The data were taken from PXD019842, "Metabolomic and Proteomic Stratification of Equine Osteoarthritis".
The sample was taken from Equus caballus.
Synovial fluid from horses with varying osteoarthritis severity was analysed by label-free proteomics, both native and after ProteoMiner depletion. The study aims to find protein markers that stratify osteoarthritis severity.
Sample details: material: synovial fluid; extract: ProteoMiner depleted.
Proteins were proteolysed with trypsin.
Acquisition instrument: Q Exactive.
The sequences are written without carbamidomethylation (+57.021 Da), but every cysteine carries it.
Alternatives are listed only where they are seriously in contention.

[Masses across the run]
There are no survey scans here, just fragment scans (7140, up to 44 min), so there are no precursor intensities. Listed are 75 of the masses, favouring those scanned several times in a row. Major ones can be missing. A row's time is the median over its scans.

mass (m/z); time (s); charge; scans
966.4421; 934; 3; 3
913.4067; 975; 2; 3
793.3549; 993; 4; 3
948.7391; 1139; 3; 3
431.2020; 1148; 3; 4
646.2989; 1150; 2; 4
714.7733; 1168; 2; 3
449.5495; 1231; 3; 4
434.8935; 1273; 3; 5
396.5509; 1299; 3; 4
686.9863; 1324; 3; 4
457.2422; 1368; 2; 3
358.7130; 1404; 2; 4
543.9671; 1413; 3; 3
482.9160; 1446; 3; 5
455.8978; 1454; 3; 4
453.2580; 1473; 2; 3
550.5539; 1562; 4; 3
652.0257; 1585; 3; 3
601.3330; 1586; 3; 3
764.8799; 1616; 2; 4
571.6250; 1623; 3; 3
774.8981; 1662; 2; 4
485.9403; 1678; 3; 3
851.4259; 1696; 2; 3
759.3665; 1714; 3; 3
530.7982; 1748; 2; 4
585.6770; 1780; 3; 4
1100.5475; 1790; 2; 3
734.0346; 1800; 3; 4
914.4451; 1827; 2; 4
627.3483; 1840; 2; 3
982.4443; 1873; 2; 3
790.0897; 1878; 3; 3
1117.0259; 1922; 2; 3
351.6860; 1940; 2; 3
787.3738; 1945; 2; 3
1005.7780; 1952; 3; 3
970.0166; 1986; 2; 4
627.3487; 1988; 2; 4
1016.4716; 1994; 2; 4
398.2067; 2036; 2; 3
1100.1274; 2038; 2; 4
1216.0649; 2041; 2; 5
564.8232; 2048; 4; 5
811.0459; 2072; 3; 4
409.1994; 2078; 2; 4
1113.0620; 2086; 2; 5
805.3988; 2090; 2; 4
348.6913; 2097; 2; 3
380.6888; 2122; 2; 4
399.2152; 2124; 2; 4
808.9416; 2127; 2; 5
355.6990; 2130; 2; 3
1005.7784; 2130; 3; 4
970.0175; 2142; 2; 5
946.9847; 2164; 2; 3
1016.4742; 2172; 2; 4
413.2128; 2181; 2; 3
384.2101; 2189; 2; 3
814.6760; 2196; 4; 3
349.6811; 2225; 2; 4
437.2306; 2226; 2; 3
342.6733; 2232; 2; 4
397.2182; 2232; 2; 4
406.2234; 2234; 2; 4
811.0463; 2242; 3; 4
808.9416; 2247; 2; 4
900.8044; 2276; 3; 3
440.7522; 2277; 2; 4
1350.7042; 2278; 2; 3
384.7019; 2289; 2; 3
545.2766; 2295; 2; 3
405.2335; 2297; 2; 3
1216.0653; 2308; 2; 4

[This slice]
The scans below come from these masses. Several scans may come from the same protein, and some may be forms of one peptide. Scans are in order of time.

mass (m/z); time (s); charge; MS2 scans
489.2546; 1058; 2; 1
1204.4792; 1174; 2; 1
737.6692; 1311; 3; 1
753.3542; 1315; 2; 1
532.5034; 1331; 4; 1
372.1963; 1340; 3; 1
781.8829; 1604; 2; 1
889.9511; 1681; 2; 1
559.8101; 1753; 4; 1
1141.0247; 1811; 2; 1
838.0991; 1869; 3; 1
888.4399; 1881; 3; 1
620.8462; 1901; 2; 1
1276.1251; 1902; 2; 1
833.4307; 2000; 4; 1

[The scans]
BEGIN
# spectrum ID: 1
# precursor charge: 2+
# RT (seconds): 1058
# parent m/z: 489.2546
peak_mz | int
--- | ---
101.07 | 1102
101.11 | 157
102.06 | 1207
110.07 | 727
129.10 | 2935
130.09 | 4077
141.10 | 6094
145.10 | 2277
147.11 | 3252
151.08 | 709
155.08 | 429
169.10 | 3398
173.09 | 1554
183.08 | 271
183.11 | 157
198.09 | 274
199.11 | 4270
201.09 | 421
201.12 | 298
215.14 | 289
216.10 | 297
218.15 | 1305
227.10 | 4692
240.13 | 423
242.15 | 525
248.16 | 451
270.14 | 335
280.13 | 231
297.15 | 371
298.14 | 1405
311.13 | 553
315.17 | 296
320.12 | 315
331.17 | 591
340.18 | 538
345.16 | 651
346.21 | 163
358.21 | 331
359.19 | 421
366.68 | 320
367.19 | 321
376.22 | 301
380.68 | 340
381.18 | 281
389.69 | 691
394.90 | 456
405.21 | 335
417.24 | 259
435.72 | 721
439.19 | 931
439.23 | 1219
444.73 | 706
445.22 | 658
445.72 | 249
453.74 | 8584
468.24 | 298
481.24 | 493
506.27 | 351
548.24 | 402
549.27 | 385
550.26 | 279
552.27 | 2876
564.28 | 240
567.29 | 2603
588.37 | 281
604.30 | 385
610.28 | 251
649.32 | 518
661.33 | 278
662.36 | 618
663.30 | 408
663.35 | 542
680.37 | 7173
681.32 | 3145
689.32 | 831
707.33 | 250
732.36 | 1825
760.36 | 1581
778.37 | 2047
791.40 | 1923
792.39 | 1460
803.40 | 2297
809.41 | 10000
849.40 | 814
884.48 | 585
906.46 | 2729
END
Identified fragments: no ion series assigned
Potential peptides: unidentified

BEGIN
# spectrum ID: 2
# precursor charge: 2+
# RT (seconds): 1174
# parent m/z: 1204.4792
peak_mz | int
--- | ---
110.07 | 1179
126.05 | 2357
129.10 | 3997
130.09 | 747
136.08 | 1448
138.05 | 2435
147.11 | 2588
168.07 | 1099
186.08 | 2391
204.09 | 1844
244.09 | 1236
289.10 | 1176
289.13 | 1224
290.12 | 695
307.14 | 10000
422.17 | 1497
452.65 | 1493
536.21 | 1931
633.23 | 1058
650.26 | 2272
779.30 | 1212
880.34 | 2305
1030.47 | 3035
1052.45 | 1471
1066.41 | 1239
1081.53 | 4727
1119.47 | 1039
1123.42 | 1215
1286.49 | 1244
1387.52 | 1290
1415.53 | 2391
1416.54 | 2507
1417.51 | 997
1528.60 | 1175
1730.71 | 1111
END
Identified fragments: 147.11: y1, 307.14: y2, 422.17: y3, 536.21: y4, 650.26: y5, 779.30: y6, 880.34: y7, 289.10: b2, 1066.41: b9, 1123.42: b10, 1286.49: b11, 1415.53: b12, 1528.60: b13, 129.10: y1-18, 130.09: y1-17, 289.13: y2-18, 290.12: y2-17, 633.23: y5-17, 1387.52: a12, 244.09: internal EN, 136.08: Imm-Y, 1416.54: b12 iso1
Potential peptides:
* CQRESSCGTGYELTENNDCK | 99%

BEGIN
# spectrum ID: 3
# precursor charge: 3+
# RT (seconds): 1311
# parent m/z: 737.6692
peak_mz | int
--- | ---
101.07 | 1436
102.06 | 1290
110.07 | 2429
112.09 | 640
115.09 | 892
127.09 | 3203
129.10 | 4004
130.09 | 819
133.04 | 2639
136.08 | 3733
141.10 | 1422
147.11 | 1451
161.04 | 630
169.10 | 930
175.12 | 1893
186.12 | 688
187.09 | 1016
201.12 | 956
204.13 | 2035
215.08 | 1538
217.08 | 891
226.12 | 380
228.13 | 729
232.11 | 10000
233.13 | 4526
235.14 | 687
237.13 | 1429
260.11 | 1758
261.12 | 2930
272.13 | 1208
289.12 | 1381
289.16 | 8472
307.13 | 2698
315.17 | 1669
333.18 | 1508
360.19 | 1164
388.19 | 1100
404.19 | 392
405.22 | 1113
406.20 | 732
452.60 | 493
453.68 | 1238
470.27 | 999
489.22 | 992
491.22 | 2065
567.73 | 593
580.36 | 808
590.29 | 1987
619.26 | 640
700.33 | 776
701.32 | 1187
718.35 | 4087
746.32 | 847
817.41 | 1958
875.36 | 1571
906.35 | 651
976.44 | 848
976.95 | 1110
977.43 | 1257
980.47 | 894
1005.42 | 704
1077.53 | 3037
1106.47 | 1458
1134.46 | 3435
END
Identified fragments: 175.12: y1, 289.16: y2, 404.19: y3, 491.22: y4, 590.29: y5, 718.35: y6, 817.41: y7, 980.47: y8, 1077.53: y9, 976.44: y16(2+), 260.11: b2, 746.32: b6, 906.35: b7, 453.68: b7(2+), 1005.42: b8, 1134.46: b9, 567.73: b9(2+), 272.13: y2-17, 700.33: y6-18, 701.32: y6-17, 133.04: a1, 232.11: a2, 1106.47: a9, 217.08: internal DT, 228.13: internal VQ, 233.13: internal PY-28, 261.12: internal PY, 315.17: internal QVS, 360.19: internal PYV, 101.07: Imm-Q, 102.06: Imm-E, 112.09: Imm-R-17, 136.08: Imm-Y, 976.95: y16(2+) iso1
Potential peptides:
* CVDTNRCVEPYVQVSDNR | 99%

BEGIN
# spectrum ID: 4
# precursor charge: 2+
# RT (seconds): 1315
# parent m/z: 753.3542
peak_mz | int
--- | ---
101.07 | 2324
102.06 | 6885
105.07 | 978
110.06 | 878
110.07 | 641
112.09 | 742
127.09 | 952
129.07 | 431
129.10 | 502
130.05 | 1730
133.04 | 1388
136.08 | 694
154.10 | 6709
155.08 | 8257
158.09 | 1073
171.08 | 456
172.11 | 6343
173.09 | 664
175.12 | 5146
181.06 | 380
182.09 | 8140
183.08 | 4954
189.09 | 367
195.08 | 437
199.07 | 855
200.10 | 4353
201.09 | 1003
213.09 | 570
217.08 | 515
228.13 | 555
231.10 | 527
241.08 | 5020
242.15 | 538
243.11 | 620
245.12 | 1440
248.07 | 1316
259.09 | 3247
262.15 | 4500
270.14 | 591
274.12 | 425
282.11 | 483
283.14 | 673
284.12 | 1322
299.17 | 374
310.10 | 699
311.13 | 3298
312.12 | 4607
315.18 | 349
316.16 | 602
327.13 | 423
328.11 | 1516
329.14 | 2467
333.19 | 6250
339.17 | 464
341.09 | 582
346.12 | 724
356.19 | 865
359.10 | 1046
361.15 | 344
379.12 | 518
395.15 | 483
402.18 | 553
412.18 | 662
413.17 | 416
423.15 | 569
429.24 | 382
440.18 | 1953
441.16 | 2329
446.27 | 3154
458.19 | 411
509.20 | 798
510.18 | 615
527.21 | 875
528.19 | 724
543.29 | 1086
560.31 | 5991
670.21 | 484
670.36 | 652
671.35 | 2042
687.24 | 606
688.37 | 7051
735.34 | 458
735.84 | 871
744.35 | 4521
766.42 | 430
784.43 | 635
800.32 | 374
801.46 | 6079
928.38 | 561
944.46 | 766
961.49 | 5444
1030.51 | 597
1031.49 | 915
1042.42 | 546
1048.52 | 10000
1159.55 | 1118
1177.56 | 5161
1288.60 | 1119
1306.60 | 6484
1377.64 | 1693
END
Identified fragments: 175.12: y1, 262.15: y2, 333.19: y3, 446.27: y4, 560.31: y5, 688.37: y6, 801.46: y7, 961.49: y8, 1048.52: y9, 1177.56: y10, 1306.60: y11, 1377.64: y12, 200.10: b2, 329.14: b3, 458.19: b4, 158.09: y1-17, 245.12: y2-17, 315.18: y3-18, 316.16: y3-17, 429.24: y4-17, 543.29: y5-17, 670.36: y6-18, 671.35: y6-17, 784.43: y7-17, 944.46: y8-17, 1030.51: y9-18, 1031.49: y9-17, 1159.55: y10-18, 1288.60: y11-18, 182.09: b2-18, 183.08: b2-17, 311.13: b3-18, 312.12: b3-17, 440.18: b4-18, 441.16: b4-17, 527.21: b5-18, 528.19: b5-17, 687.24: b6-18, 800.32: b7-18, 928.38: b8-18, 1042.42: b9-18, 101.07: a1, 172.11: a2, 744.35: p-18(2+), 173.09: internal AE-28, 189.09: internal ES-28, 199.07: internal ES-18, 201.09: internal AE, 217.08: internal ES, 228.13: internal NL, 231.10: internal EE-28, 241.08: internal EE-18, 242.15: internal LQ, 243.11: internal QN, 248.07: internal SC, 259.09: internal EE, 274.12: internal CL, 299.17: internal NLA, 328.11: internal EES-18, 346.12: internal EES, 356.19: internal LQN, 361.15: internal SCL, 402.18: internal CLQ, 102.06: Imm-E, 112.09: Imm-R-17, 133.04: Imm-C(cam)
Potential peptides:
* QAEESCLQNLASR | 99%

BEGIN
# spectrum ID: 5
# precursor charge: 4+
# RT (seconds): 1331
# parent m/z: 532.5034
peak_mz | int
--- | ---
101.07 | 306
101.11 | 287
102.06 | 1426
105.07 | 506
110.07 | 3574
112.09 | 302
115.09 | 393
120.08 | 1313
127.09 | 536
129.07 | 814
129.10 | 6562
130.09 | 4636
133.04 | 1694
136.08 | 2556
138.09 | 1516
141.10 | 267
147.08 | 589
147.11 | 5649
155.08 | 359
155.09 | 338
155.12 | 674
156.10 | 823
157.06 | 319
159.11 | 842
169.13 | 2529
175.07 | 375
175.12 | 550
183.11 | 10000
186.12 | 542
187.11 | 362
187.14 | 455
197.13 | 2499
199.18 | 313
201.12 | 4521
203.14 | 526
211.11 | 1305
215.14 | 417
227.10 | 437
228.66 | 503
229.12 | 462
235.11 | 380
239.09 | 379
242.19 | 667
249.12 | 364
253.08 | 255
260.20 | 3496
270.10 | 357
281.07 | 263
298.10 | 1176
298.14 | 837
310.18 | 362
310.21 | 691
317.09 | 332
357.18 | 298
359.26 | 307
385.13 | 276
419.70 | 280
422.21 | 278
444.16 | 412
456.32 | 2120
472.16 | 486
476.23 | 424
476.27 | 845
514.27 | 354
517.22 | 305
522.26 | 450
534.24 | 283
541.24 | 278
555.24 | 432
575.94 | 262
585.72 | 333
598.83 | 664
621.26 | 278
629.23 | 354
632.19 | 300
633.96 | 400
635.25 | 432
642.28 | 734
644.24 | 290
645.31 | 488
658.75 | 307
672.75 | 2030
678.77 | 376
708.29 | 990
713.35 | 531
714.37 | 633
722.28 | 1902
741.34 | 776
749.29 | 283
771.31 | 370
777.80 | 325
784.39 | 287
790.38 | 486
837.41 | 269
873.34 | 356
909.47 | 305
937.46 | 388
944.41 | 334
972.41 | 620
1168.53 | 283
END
Identified fragments: 147.11: y1, 260.20: y2, 359.26: y3, 456.32: y4, 228.66: y4(2+), 598.83: y11(2+), 714.37: y13(2+), 522.26: y14(3+), 229.12: b2, 129.10: y1-18, 130.09: y1-17, 242.19: y2-18, 211.11: b2-18, 298.14: b3-18, 749.29: b13-18(2+), 777.80: b14-18(2+), 102.06: a1, 201.12: a2, 310.21: internal PVL, 385.13: internal SCH, 472.16: internal SSCH, 642.28: internal PCRGNG, 101.11: Imm-K, 110.07: Imm-H, 112.09: Imm-R-17, 133.04: Imm-C(cam)
Potential peptides:
* EVSSCHCAPCRGNGVPVLK | 90%

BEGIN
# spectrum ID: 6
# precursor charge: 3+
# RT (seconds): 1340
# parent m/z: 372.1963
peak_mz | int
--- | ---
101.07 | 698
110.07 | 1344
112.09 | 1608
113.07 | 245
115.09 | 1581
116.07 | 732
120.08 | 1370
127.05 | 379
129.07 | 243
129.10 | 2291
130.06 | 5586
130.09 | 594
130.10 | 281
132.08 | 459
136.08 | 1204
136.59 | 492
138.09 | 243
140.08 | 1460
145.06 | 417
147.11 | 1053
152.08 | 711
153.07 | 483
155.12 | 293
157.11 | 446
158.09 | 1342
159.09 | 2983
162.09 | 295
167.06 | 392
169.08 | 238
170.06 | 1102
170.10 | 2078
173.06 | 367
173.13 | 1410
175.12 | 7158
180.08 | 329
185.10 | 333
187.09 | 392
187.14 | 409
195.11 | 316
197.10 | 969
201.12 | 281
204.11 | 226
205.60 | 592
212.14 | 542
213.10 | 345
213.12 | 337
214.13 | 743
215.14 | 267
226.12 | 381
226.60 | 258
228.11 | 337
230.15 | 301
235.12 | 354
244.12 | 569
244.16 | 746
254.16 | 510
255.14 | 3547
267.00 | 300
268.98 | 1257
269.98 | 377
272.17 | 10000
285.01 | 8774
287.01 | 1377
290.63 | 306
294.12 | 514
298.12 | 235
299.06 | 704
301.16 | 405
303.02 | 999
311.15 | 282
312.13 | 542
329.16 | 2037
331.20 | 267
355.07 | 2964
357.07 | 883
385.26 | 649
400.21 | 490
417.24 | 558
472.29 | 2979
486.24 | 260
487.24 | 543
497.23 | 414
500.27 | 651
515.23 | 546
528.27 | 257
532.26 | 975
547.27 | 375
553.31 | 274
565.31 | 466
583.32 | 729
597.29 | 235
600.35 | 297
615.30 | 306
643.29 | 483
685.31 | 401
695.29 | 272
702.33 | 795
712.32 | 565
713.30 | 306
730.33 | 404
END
Identified fragments: 175.12: y1, 272.17: y2, 136.59: y2(2+), 385.26: y3, 472.29: y4, 600.35: y5, 500.27: y8(2+), 173.06: b2, 329.16: b3, 515.23: b4, 643.29: b5, 730.33: b6, 157.11: y1-18, 158.09: y1-17, 254.16: y2-18, 255.14: y2-17, 583.32: y5-17, 311.15: b3-18, 312.13: b3-17, 497.23: b4-18, 712.32: b6-18, 713.30: b6-17, 145.06: a2, 301.16: a3, 487.24: a4, 615.30: a5, 702.33: a6, 400.21: internal GRW, 528.27: internal GRWQ, 101.07: Imm-Q, 112.09: Imm-R-17, 159.09: Imm-W
Potential peptides:
* DGRWQSIPR | 99%

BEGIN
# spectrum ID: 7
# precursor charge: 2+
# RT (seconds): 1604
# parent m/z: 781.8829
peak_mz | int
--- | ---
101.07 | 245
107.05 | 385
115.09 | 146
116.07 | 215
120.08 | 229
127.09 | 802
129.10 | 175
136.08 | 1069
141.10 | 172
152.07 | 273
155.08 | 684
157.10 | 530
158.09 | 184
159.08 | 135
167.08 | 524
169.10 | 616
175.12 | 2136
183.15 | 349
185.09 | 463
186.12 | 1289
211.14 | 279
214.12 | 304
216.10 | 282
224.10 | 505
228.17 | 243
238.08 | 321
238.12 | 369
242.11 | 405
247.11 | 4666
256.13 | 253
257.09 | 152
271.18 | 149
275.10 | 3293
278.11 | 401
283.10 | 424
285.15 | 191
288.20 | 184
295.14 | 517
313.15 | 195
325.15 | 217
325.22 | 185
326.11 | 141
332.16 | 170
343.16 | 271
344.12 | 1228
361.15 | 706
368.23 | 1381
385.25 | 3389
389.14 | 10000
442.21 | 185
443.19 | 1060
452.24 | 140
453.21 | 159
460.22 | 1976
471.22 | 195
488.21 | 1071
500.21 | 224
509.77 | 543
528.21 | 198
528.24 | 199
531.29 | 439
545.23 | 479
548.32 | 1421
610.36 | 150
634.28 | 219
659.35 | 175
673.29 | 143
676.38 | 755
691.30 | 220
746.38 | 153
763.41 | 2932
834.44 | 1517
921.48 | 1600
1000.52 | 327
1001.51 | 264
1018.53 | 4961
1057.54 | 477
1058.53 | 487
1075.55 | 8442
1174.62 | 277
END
Identified fragments: 175.12: y1, 288.20: y2, 385.25: y3, 548.32: y4, 676.38: y5, 763.41: y6, 834.44: y7, 921.48: y8, 1018.53: y9, 509.77: y9(2+), 1075.55: y10, 1174.62: y11, 275.10: b2, 389.14: b3, 488.21: b4, 545.23: b5, 158.09: y1-17, 271.18: y2-17, 368.23: y3-17, 531.29: y4-17, 659.35: y5-17, 746.38: y6-17, 452.24: y8-18(2+), 1000.52: y9-18, 1001.51: y9-17, 1057.54: y10-18, 1058.53: y10-17, 257.09: b2-18, 528.21: b5-17, 247.11: a2, 361.15: a3, 460.22: a4, 127.09: internal GP-28, 129.10: internal VG-28, 155.08: internal GP, 157.10: internal VG, 159.08: internal SA, 167.08: internal PS-18, 183.15: internal PL-28, 185.09: internal PS, 186.12: internal NV-28, 211.14: internal PL, 214.12: internal NV, 216.10: internal SQ, 224.10: internal GPS-18, 238.12: internal PSA-18, 242.11: internal GPS, 256.13: internal PSA, 278.11: internal YN, 313.15: internal GPSA, 343.16: internal PSAS, 471.22: internal PSASQ, 634.28: internal PSASQY, 101.07: Imm-Q, 136.08: Imm-Y
Potential peptides:
* (-17.03)-QYNVGPSASQYPLR | 99%

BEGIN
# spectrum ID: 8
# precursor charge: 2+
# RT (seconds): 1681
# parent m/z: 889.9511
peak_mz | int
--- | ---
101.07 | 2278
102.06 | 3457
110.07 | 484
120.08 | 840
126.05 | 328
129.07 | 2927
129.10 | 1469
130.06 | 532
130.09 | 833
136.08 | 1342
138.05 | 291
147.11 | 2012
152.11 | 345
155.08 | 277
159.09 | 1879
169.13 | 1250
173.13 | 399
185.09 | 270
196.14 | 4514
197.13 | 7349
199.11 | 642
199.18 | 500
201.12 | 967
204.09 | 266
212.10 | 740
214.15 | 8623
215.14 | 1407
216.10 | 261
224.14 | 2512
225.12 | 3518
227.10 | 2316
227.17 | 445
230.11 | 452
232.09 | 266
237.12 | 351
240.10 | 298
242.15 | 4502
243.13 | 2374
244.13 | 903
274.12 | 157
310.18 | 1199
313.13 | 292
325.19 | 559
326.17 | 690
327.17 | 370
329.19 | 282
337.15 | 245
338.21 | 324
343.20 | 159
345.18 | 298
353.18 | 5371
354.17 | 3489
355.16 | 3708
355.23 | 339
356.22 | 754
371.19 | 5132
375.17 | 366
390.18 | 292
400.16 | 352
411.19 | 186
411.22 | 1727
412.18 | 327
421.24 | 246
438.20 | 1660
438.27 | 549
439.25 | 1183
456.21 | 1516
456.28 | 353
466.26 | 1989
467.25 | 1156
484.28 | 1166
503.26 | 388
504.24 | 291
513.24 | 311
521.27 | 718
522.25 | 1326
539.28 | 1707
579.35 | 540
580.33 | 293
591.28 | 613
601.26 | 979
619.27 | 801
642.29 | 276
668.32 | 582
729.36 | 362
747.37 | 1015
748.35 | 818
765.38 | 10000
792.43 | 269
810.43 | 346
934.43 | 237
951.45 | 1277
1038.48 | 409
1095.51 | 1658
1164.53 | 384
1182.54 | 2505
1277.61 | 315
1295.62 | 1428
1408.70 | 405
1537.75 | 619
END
Identified fragments: 147.11: y1, 310.18: y2, 411.22: y3, 539.28: y4, 668.32: y5, 765.38: y6, 951.45: y7, 1038.48: y8, 1095.51: y9, 1182.54: y10, 1295.62: y11, 1408.70: y12, 1537.75: y13, 242.15: b2, 371.19: b3, 484.28: b4, 129.10: y1-18, 130.09: y1-17, 521.27: y4-18, 522.25: y4-17, 747.37: y6-18, 748.35: y6-17, 934.43: y7-17, 1164.53: y10-18, 1277.61: y11-18, 224.14: b2-18, 225.12: b2-17, 353.18: b3-18, 354.17: b3-17, 466.26: b4-18, 467.25: b4-17, 579.35: b5-18, 580.33: b5-17, 810.43: b8-18, 101.07: a1, 214.15: a2, 343.20: a3, 456.28: a4, 173.13: internal LS-28, 199.11: internal PE-28, 199.18: internal IL-28, 201.12: internal LS, 212.10: internal QT-18, 215.14: internal IE-28, 227.10: internal PE, 227.17: internal IL, 230.11: internal QT, 232.09: internal SGS, 243.13: internal IE, 274.12: internal SW, 337.15: internal PEQ-18, 338.21: internal IEI-18, 345.18: internal LSGS, 355.16: internal PEQ, 356.22: internal IEI, 456.21: internal PEQT, 619.27: internal PEQTY, 102.06: Imm-E, 136.08: Imm-Y, 159.09: Imm-W
Potential peptides:
* QIEILSGSWPEQTYK | 99%

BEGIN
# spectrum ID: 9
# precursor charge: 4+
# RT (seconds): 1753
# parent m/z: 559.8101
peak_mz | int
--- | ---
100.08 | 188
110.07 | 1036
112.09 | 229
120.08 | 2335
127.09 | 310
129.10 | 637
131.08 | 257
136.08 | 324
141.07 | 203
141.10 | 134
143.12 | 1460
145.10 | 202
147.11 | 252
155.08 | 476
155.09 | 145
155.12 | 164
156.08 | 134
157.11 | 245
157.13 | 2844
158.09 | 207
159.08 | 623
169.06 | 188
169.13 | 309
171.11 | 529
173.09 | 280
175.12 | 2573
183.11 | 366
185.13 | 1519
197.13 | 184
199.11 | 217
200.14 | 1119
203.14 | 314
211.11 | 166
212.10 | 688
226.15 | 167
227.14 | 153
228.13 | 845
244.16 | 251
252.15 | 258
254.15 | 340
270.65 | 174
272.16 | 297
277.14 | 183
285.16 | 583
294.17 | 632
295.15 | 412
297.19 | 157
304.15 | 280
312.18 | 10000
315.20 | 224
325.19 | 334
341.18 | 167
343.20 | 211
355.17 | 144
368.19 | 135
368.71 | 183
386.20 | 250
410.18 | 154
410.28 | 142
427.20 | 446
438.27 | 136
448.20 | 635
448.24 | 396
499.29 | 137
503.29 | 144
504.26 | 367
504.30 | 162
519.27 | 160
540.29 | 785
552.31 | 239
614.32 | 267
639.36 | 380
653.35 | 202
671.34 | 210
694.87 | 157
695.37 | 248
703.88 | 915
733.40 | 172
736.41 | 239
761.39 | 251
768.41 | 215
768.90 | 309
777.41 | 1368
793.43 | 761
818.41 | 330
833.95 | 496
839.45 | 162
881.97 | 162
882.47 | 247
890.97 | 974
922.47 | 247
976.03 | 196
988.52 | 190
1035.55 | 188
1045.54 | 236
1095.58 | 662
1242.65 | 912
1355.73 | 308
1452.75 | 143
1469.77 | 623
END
Identified fragments: 175.12: y1, 312.18: y2, 427.20: y3, 540.29: y4, 270.65: y4(2+), 639.36: y5, 736.41: y6, 368.71: y6(2+), 793.43: y7, 922.47: y8, 1035.55: y9, 653.35: y11(2+), 703.88: y12(2+), 777.41: y13(2+), 833.95: y14(2+), 890.97: y15(2+), 976.03: y17(2+), 185.13: b2, 343.20: b4, 157.11: y1-18, 158.09: y1-17, 294.17: y2-18, 295.15: y2-17, 410.18: y3-17, 694.87: y12-18(2+), 695.37: y12-17(2+), 768.41: y13-18(2+), 768.90: y13-17(2+), 881.97: y15-18(2+), 882.47: y15-17(2+), 325.19: b4-18, 438.27: b5-18, 552.31: b6-18, 157.13: a2, 315.20: a4, 127.09: internal GP-28, 131.08: internal TG-28, 141.07: internal TG-18, 143.12: internal GI-28, 145.10: internal AT-28, 155.08: internal GP, 159.08: internal TG, 169.13: internal PV-28, 171.11: internal GI, 173.09: internal AT, 197.13: internal PV, 200.14: internal IN-28, 228.13: internal IN, 254.15: internal GPV, 272.16: internal TGI, 285.16: internal GIN, 386.20: internal TGIN, 519.27: internal FTNR, 110.07: Imm-H, 112.09: Imm-R-17, 120.08: Imm-F
Potential peptides:
* LATGINLFTNRLEGPVLDHR | 99%

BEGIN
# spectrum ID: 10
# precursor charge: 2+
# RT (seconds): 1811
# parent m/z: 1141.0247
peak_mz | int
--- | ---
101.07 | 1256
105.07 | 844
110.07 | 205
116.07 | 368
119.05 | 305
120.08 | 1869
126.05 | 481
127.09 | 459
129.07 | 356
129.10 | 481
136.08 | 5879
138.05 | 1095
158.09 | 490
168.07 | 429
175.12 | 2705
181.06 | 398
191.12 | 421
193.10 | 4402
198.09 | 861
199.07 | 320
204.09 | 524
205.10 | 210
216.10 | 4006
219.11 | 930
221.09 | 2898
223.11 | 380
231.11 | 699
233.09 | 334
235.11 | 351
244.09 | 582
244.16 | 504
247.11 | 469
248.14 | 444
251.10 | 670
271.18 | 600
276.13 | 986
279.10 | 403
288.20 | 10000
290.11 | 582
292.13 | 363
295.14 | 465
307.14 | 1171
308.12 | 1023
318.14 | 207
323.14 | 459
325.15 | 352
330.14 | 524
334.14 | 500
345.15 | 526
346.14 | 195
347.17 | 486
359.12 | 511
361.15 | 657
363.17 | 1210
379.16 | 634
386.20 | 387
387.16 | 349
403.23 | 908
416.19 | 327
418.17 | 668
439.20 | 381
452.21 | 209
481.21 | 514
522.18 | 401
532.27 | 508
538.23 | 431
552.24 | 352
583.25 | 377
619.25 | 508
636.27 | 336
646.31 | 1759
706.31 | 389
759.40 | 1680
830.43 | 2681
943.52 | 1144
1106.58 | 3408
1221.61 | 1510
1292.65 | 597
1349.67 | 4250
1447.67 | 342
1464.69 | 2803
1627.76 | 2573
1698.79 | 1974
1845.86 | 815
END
Identified fragments: 175.12: y1, 288.20: y2, 403.23: y3, 532.27: y4, 646.31: y5, 759.40: y6, 830.43: y7, 943.52: y8, 1106.58: y9, 1221.61: y10, 1292.65: y11, 1349.67: y12, 1464.69: y13, 1627.76: y14, 1698.79: y15, 1845.86: y16, 221.09: b2, 308.12: b3, 583.25: b5, 158.09: y1-17, 271.18: y2-17, 386.20: y3-17, 1447.67: y13-17, 290.11: b3-18, 418.17: b4-18, 636.27: b6-18, 193.10: a2, 129.07: internal GA, 191.12: internal FA-28, 198.09: internal SQ-18, 216.10: internal SQ, 219.11: internal FA, 223.11: internal YS-28, 233.09: internal YS-18, 235.11: internal AY, 244.09: internal NE, 248.14: internal QF-28, 251.10: internal YS, 276.13: internal QF, 279.10: internal YD, 345.15: internal SQF-18, 347.17: internal QFA, 359.12: internal NED, 361.15: internal YSQ-18, 363.17: internal SQF, 379.16: internal YSQ, 101.07: Imm-Q, 120.08: Imm-F, 136.08: Imm-Y
Potential peptides:
* GYSQFAYDGADYIALNEDLR | 99%

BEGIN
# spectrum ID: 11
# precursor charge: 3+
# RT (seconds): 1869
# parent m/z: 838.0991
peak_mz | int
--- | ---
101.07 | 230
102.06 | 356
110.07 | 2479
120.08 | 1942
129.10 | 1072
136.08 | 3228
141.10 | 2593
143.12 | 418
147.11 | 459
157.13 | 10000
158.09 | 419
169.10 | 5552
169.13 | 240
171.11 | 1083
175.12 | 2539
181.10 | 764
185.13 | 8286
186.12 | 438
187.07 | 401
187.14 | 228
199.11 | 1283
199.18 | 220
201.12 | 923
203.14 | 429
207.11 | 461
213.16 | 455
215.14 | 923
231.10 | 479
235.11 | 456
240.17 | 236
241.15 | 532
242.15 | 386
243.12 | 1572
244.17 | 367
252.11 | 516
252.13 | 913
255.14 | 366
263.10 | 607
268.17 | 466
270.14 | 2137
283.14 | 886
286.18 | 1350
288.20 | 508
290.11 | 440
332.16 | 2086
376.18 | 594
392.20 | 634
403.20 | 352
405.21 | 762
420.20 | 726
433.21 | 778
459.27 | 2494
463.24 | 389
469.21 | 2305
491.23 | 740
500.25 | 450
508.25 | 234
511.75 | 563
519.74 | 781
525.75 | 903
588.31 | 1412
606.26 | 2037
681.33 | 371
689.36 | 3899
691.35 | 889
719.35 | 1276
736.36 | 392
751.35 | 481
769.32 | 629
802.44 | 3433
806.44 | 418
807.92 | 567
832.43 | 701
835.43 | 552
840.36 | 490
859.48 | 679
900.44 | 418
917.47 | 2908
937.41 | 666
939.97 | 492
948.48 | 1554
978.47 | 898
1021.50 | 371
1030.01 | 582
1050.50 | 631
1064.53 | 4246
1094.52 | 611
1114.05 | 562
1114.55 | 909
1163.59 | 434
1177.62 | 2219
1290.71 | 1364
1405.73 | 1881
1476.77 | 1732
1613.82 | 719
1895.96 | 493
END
Identified fragments: 175.12: y1, 288.20: y2, 459.27: y4, 588.31: y5, 689.36: y6, 802.44: y7, 917.47: y8, 1064.53: y9, 1177.62: y10, 1290.71: y11, 1405.73: y12, 1476.77: y13, 1613.82: y14, 1895.96: y17, 948.48: y17(2+), 1030.01: y18(2+), 1114.05: y20(2+), 185.13: b2, 286.18: b3, 158.09: y1-17, 900.44: y8-17, 939.97: y17-17(2+), 1021.50: y18-17(2+), 268.17: b3-18, 157.13: a2, 832.43: p-17(3+), 141.10: internal PA-28, 169.10: internal PA, 171.11: internal TP-28, 181.10: internal TP-18, 187.07: internal AD, 187.14: internal IT-28, 199.11: internal TP, 207.11: internal AY-28, 215.14: internal IT, 231.10: internal TE, 235.11: internal AY, 252.11: internal NH, 252.13: internal TPA-18, 263.10: internal FD, 270.14: internal TPA, 283.14: internal PAN, 332.16: internal PAY, 376.18: internal IFD, 403.20: internal AYPA, 420.20: internal PANH, 433.21: internal TPAY, 491.23: internal PANHA, 500.25: internal PAYPA, 606.26: internal PANHAD, 102.06: Imm-E, 110.07: Imm-H, 120.08: Imm-F, 136.08: Imm-Y, 1114.55: y20(2+) iso1
Potential peptides:
* AITPAYPANHADIIFDITEGNLR | 99%

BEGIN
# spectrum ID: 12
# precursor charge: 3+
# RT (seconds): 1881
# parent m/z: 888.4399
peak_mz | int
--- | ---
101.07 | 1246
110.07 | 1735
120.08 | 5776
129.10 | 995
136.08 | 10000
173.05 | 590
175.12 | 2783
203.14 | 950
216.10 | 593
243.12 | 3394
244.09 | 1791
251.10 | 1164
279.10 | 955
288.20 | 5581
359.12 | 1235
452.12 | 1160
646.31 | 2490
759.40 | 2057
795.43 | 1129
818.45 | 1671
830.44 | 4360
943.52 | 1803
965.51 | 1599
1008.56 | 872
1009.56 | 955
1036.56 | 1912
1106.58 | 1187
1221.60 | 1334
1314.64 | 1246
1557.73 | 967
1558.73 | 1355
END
Relative to scan 10, the neutral mass is about 382.26 Da heavier. The peaks in common include scan 10's y1, y2, y5, y6, y7, y8, y9 and y10. Moved by the same mass: scan 10's b5 to 965.51 (b8 here).
Identified fragments: 175.12: y1, 288.20: y2, 646.31: y5, 759.40: y6, 830.44: y7, 943.52: y8, 1106.58: y9, 1221.60: y10, 818.45: b7, 965.51: b8, 1036.56: b9, 1314.64: b11, 1557.73: b14, 1008.56: a9, 173.05: internal DG, 216.10: internal SQ, 244.09: internal NE, 251.10: internal YS, 279.10: internal YD, 359.12: internal NED, 101.07: Imm-Q, 120.08: Imm-F, 136.08: Imm-Y, 1009.56: a9 iso1, 1558.73: b14 iso1
Potential peptides:
* LLRGYSQFAYDGADYIALNEDLR | 99%

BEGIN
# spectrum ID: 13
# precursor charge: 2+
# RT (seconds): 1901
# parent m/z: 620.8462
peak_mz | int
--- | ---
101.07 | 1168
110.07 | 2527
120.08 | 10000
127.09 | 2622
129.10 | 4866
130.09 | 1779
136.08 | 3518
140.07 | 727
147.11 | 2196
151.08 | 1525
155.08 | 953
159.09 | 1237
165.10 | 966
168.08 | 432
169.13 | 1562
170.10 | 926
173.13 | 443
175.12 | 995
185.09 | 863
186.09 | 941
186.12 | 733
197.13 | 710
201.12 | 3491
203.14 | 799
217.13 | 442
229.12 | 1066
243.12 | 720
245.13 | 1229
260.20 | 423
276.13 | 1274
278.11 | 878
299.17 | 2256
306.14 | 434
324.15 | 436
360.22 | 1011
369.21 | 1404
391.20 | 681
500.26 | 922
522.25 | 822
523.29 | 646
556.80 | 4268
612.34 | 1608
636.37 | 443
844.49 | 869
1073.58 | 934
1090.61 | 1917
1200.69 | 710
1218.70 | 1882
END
Identified fragments: no ion series assigned
Potential peptides: unassigned

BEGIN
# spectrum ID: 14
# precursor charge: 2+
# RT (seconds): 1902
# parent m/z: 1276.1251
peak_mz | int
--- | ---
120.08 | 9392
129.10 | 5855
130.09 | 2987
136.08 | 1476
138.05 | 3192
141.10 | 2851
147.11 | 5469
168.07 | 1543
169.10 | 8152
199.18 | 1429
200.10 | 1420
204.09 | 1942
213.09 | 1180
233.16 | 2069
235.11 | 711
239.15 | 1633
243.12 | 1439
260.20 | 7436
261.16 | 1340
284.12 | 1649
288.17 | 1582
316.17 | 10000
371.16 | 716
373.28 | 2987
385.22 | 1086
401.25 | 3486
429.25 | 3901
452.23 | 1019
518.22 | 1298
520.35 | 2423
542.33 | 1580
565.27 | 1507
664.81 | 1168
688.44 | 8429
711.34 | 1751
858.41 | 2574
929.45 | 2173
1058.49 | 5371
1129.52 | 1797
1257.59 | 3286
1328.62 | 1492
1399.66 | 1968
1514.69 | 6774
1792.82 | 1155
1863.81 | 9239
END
Identified fragments: 147.11: y1, 260.20: y2, 373.28: y3, 520.35: y4, 688.44: y6, 385.22: b3, 711.34: b5, 858.41: b6, 929.45: b7, 1058.49: b8, 1129.52: b9, 1257.59: b10, 1328.62: b11, 664.81: b11(2+), 1399.66: b12, 1514.69: b13, 1863.81: b16, 129.10: y1-18, 130.09: y1-17, 239.15: b2-17, 141.10: internal PA-28, 169.10: internal PA, 200.10: internal AQ, 213.09: internal DP, 233.16: internal FI-28, 235.11: internal FS, 261.16: internal FI, 284.12: internal DPA, 316.17: internal PAF, 371.16: internal SDPA, 429.25: internal PAFI, 542.33: internal PAFIL, 120.08: Imm-F, 136.08: Imm-Y
Potential peptides:
* VREYYFAEAQAADFSDPAFILK | 99%

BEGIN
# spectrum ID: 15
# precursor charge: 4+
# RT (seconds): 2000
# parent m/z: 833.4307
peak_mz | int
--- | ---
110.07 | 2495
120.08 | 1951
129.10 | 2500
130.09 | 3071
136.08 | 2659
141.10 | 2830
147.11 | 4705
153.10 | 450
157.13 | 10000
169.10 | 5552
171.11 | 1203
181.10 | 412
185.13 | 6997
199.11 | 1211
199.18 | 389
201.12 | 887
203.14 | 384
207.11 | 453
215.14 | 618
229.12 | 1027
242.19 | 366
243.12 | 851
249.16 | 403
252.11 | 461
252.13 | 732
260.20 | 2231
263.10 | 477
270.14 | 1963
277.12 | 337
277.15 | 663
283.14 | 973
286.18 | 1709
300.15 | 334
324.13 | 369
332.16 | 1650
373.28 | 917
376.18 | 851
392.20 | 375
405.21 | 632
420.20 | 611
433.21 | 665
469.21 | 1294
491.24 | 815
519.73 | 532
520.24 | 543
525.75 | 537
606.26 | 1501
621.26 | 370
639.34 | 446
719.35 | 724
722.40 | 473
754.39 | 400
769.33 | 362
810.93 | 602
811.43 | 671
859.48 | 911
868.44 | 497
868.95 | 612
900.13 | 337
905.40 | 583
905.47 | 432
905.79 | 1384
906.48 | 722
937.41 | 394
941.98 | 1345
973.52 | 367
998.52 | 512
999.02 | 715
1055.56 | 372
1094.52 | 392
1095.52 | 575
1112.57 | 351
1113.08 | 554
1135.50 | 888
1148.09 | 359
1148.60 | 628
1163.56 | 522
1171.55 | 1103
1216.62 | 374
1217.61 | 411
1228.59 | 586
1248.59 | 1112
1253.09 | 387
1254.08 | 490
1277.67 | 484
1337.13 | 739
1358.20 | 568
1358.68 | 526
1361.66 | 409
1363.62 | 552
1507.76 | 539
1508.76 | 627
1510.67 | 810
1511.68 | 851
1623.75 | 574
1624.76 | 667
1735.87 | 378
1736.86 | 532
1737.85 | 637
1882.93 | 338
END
Relative to scan 11, the neutral mass is about 818.42 Da heavier. Recurring here: scan 11's b2 and b3. Moved by the same mass: that scan's y4 to 1277.67 (y11 here), y6 to 1507.76 (y13 here), y8 to 1735.87 (y15 here), y9 to 1882.93 (y16 here).
Identified fragments: 147.11: y1, 260.20: y2, 373.28: y3, 722.40: y6, 1277.67: y11, 639.34: y11(2+), 1507.76: y13, 754.39: y13(2+), 810.93: y14(2+), 1735.87: y15, 868.44: y15(2+), 1882.93: y16, 941.98: y16(2+), 998.52: y17(2+), 1112.57: y19(2+), 1148.09: y20(2+), 1216.62: y21(2+), 811.43: y21(3+), 905.47: y24(3+), 185.13: b2, 286.18: b3, 129.10: y1-18, 130.09: y1-17, 242.19: y2-18, 157.13: a2, 141.10: internal PA-28, 169.10: internal PA, 171.11: internal TP-28, 181.10: internal TP-18, 199.11: internal TP, 201.12: internal DI-28, 215.14: internal IT, 229.12: internal DI, 252.11: internal NH, 252.13: internal TPA-18, 263.10: internal FD, 270.14: internal TPA, 283.14: internal PAN, 300.15: internal ADI, 324.13: internal HAD, 332.16: internal PAY, 376.18: internal IFD, 420.20: internal PANH, 433.21: internal TPAY, 491.24: internal PANHA, 606.26: internal PANHAD, 110.07: Imm-H, 120.08: Imm-F, 136.08: Imm-Y, 868.95: y15(2+) iso1, 999.02: y17(2+) iso1, 1113.08: y19(2+) iso1, 1148.60: y20(2+) iso1, 1508.76: y13 iso1, 1736.86: y15 iso1, 1737.85: y15 iso2
Potential peptides:
* AITPAYPANHADIIFDITEGNLRDSFDIIK | 99%

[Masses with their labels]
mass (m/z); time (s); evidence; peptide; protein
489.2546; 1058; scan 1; not assigned; -
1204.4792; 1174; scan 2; CQRESSCGTGYELTENNDCK; FBLN1
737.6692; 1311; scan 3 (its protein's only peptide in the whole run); CVDTNRCVEPYVQVSDNR; EFEMP2 (rests on one peptide)
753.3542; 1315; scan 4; QAEESCLQNLASR; APOA2
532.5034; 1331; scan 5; EVSSCHCAPCRGNGVPVLK; C8B
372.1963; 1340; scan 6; DGRWQSIPR; CFH
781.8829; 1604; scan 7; (-17.03)-QYNVGPSASQYPLR; FN1
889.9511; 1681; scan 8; QIEILSGSWPEQTYK; CFH
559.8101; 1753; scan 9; LATGINLFTNRLEGPVLDHR; C8B
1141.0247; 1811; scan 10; GYSQFAYDGADYIALNEDLR; Putative classical MHC class I antigen (Q860N9)
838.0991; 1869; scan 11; AITPAYPANHADIIFDITEGNLR; FBLN1
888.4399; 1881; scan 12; LLRGYSQFAYDGADYIALNEDLR; Putative classical MHC class I antigen (Q860N9)
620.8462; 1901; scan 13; not assigned; -
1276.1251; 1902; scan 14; VREYYFAEAQAADFSDPAFILK; SERPIND1
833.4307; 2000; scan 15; AITPAYPANHADIIFDITEGNLRDSFDIIK; FBLN1

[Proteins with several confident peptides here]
- Scans 2, 11 and 15: 3 peptides of Fibulin-1 (FBLN1, A0A3Q2GXX5). These scans cover residues 244-263 and 622-651 of its 705 residues.
- Scans 5 and 9: 2 peptides of Complement component C8 beta chain (C8B, A0A3Q2LBD1). These scans cover residues 175-194 and 499-517 of its 590 residues.
- Scans 6 and 8: 2 peptides of Complement factor H (CFH, F7E3H8). These scans cover residues 37-51 and 861-869 of its 1192 residues.
- Scans 10 and 12: 2 peptides of Putative classical MHC class I antigen (Q860N9). These scans cover residues 130-152 of its 357 residues.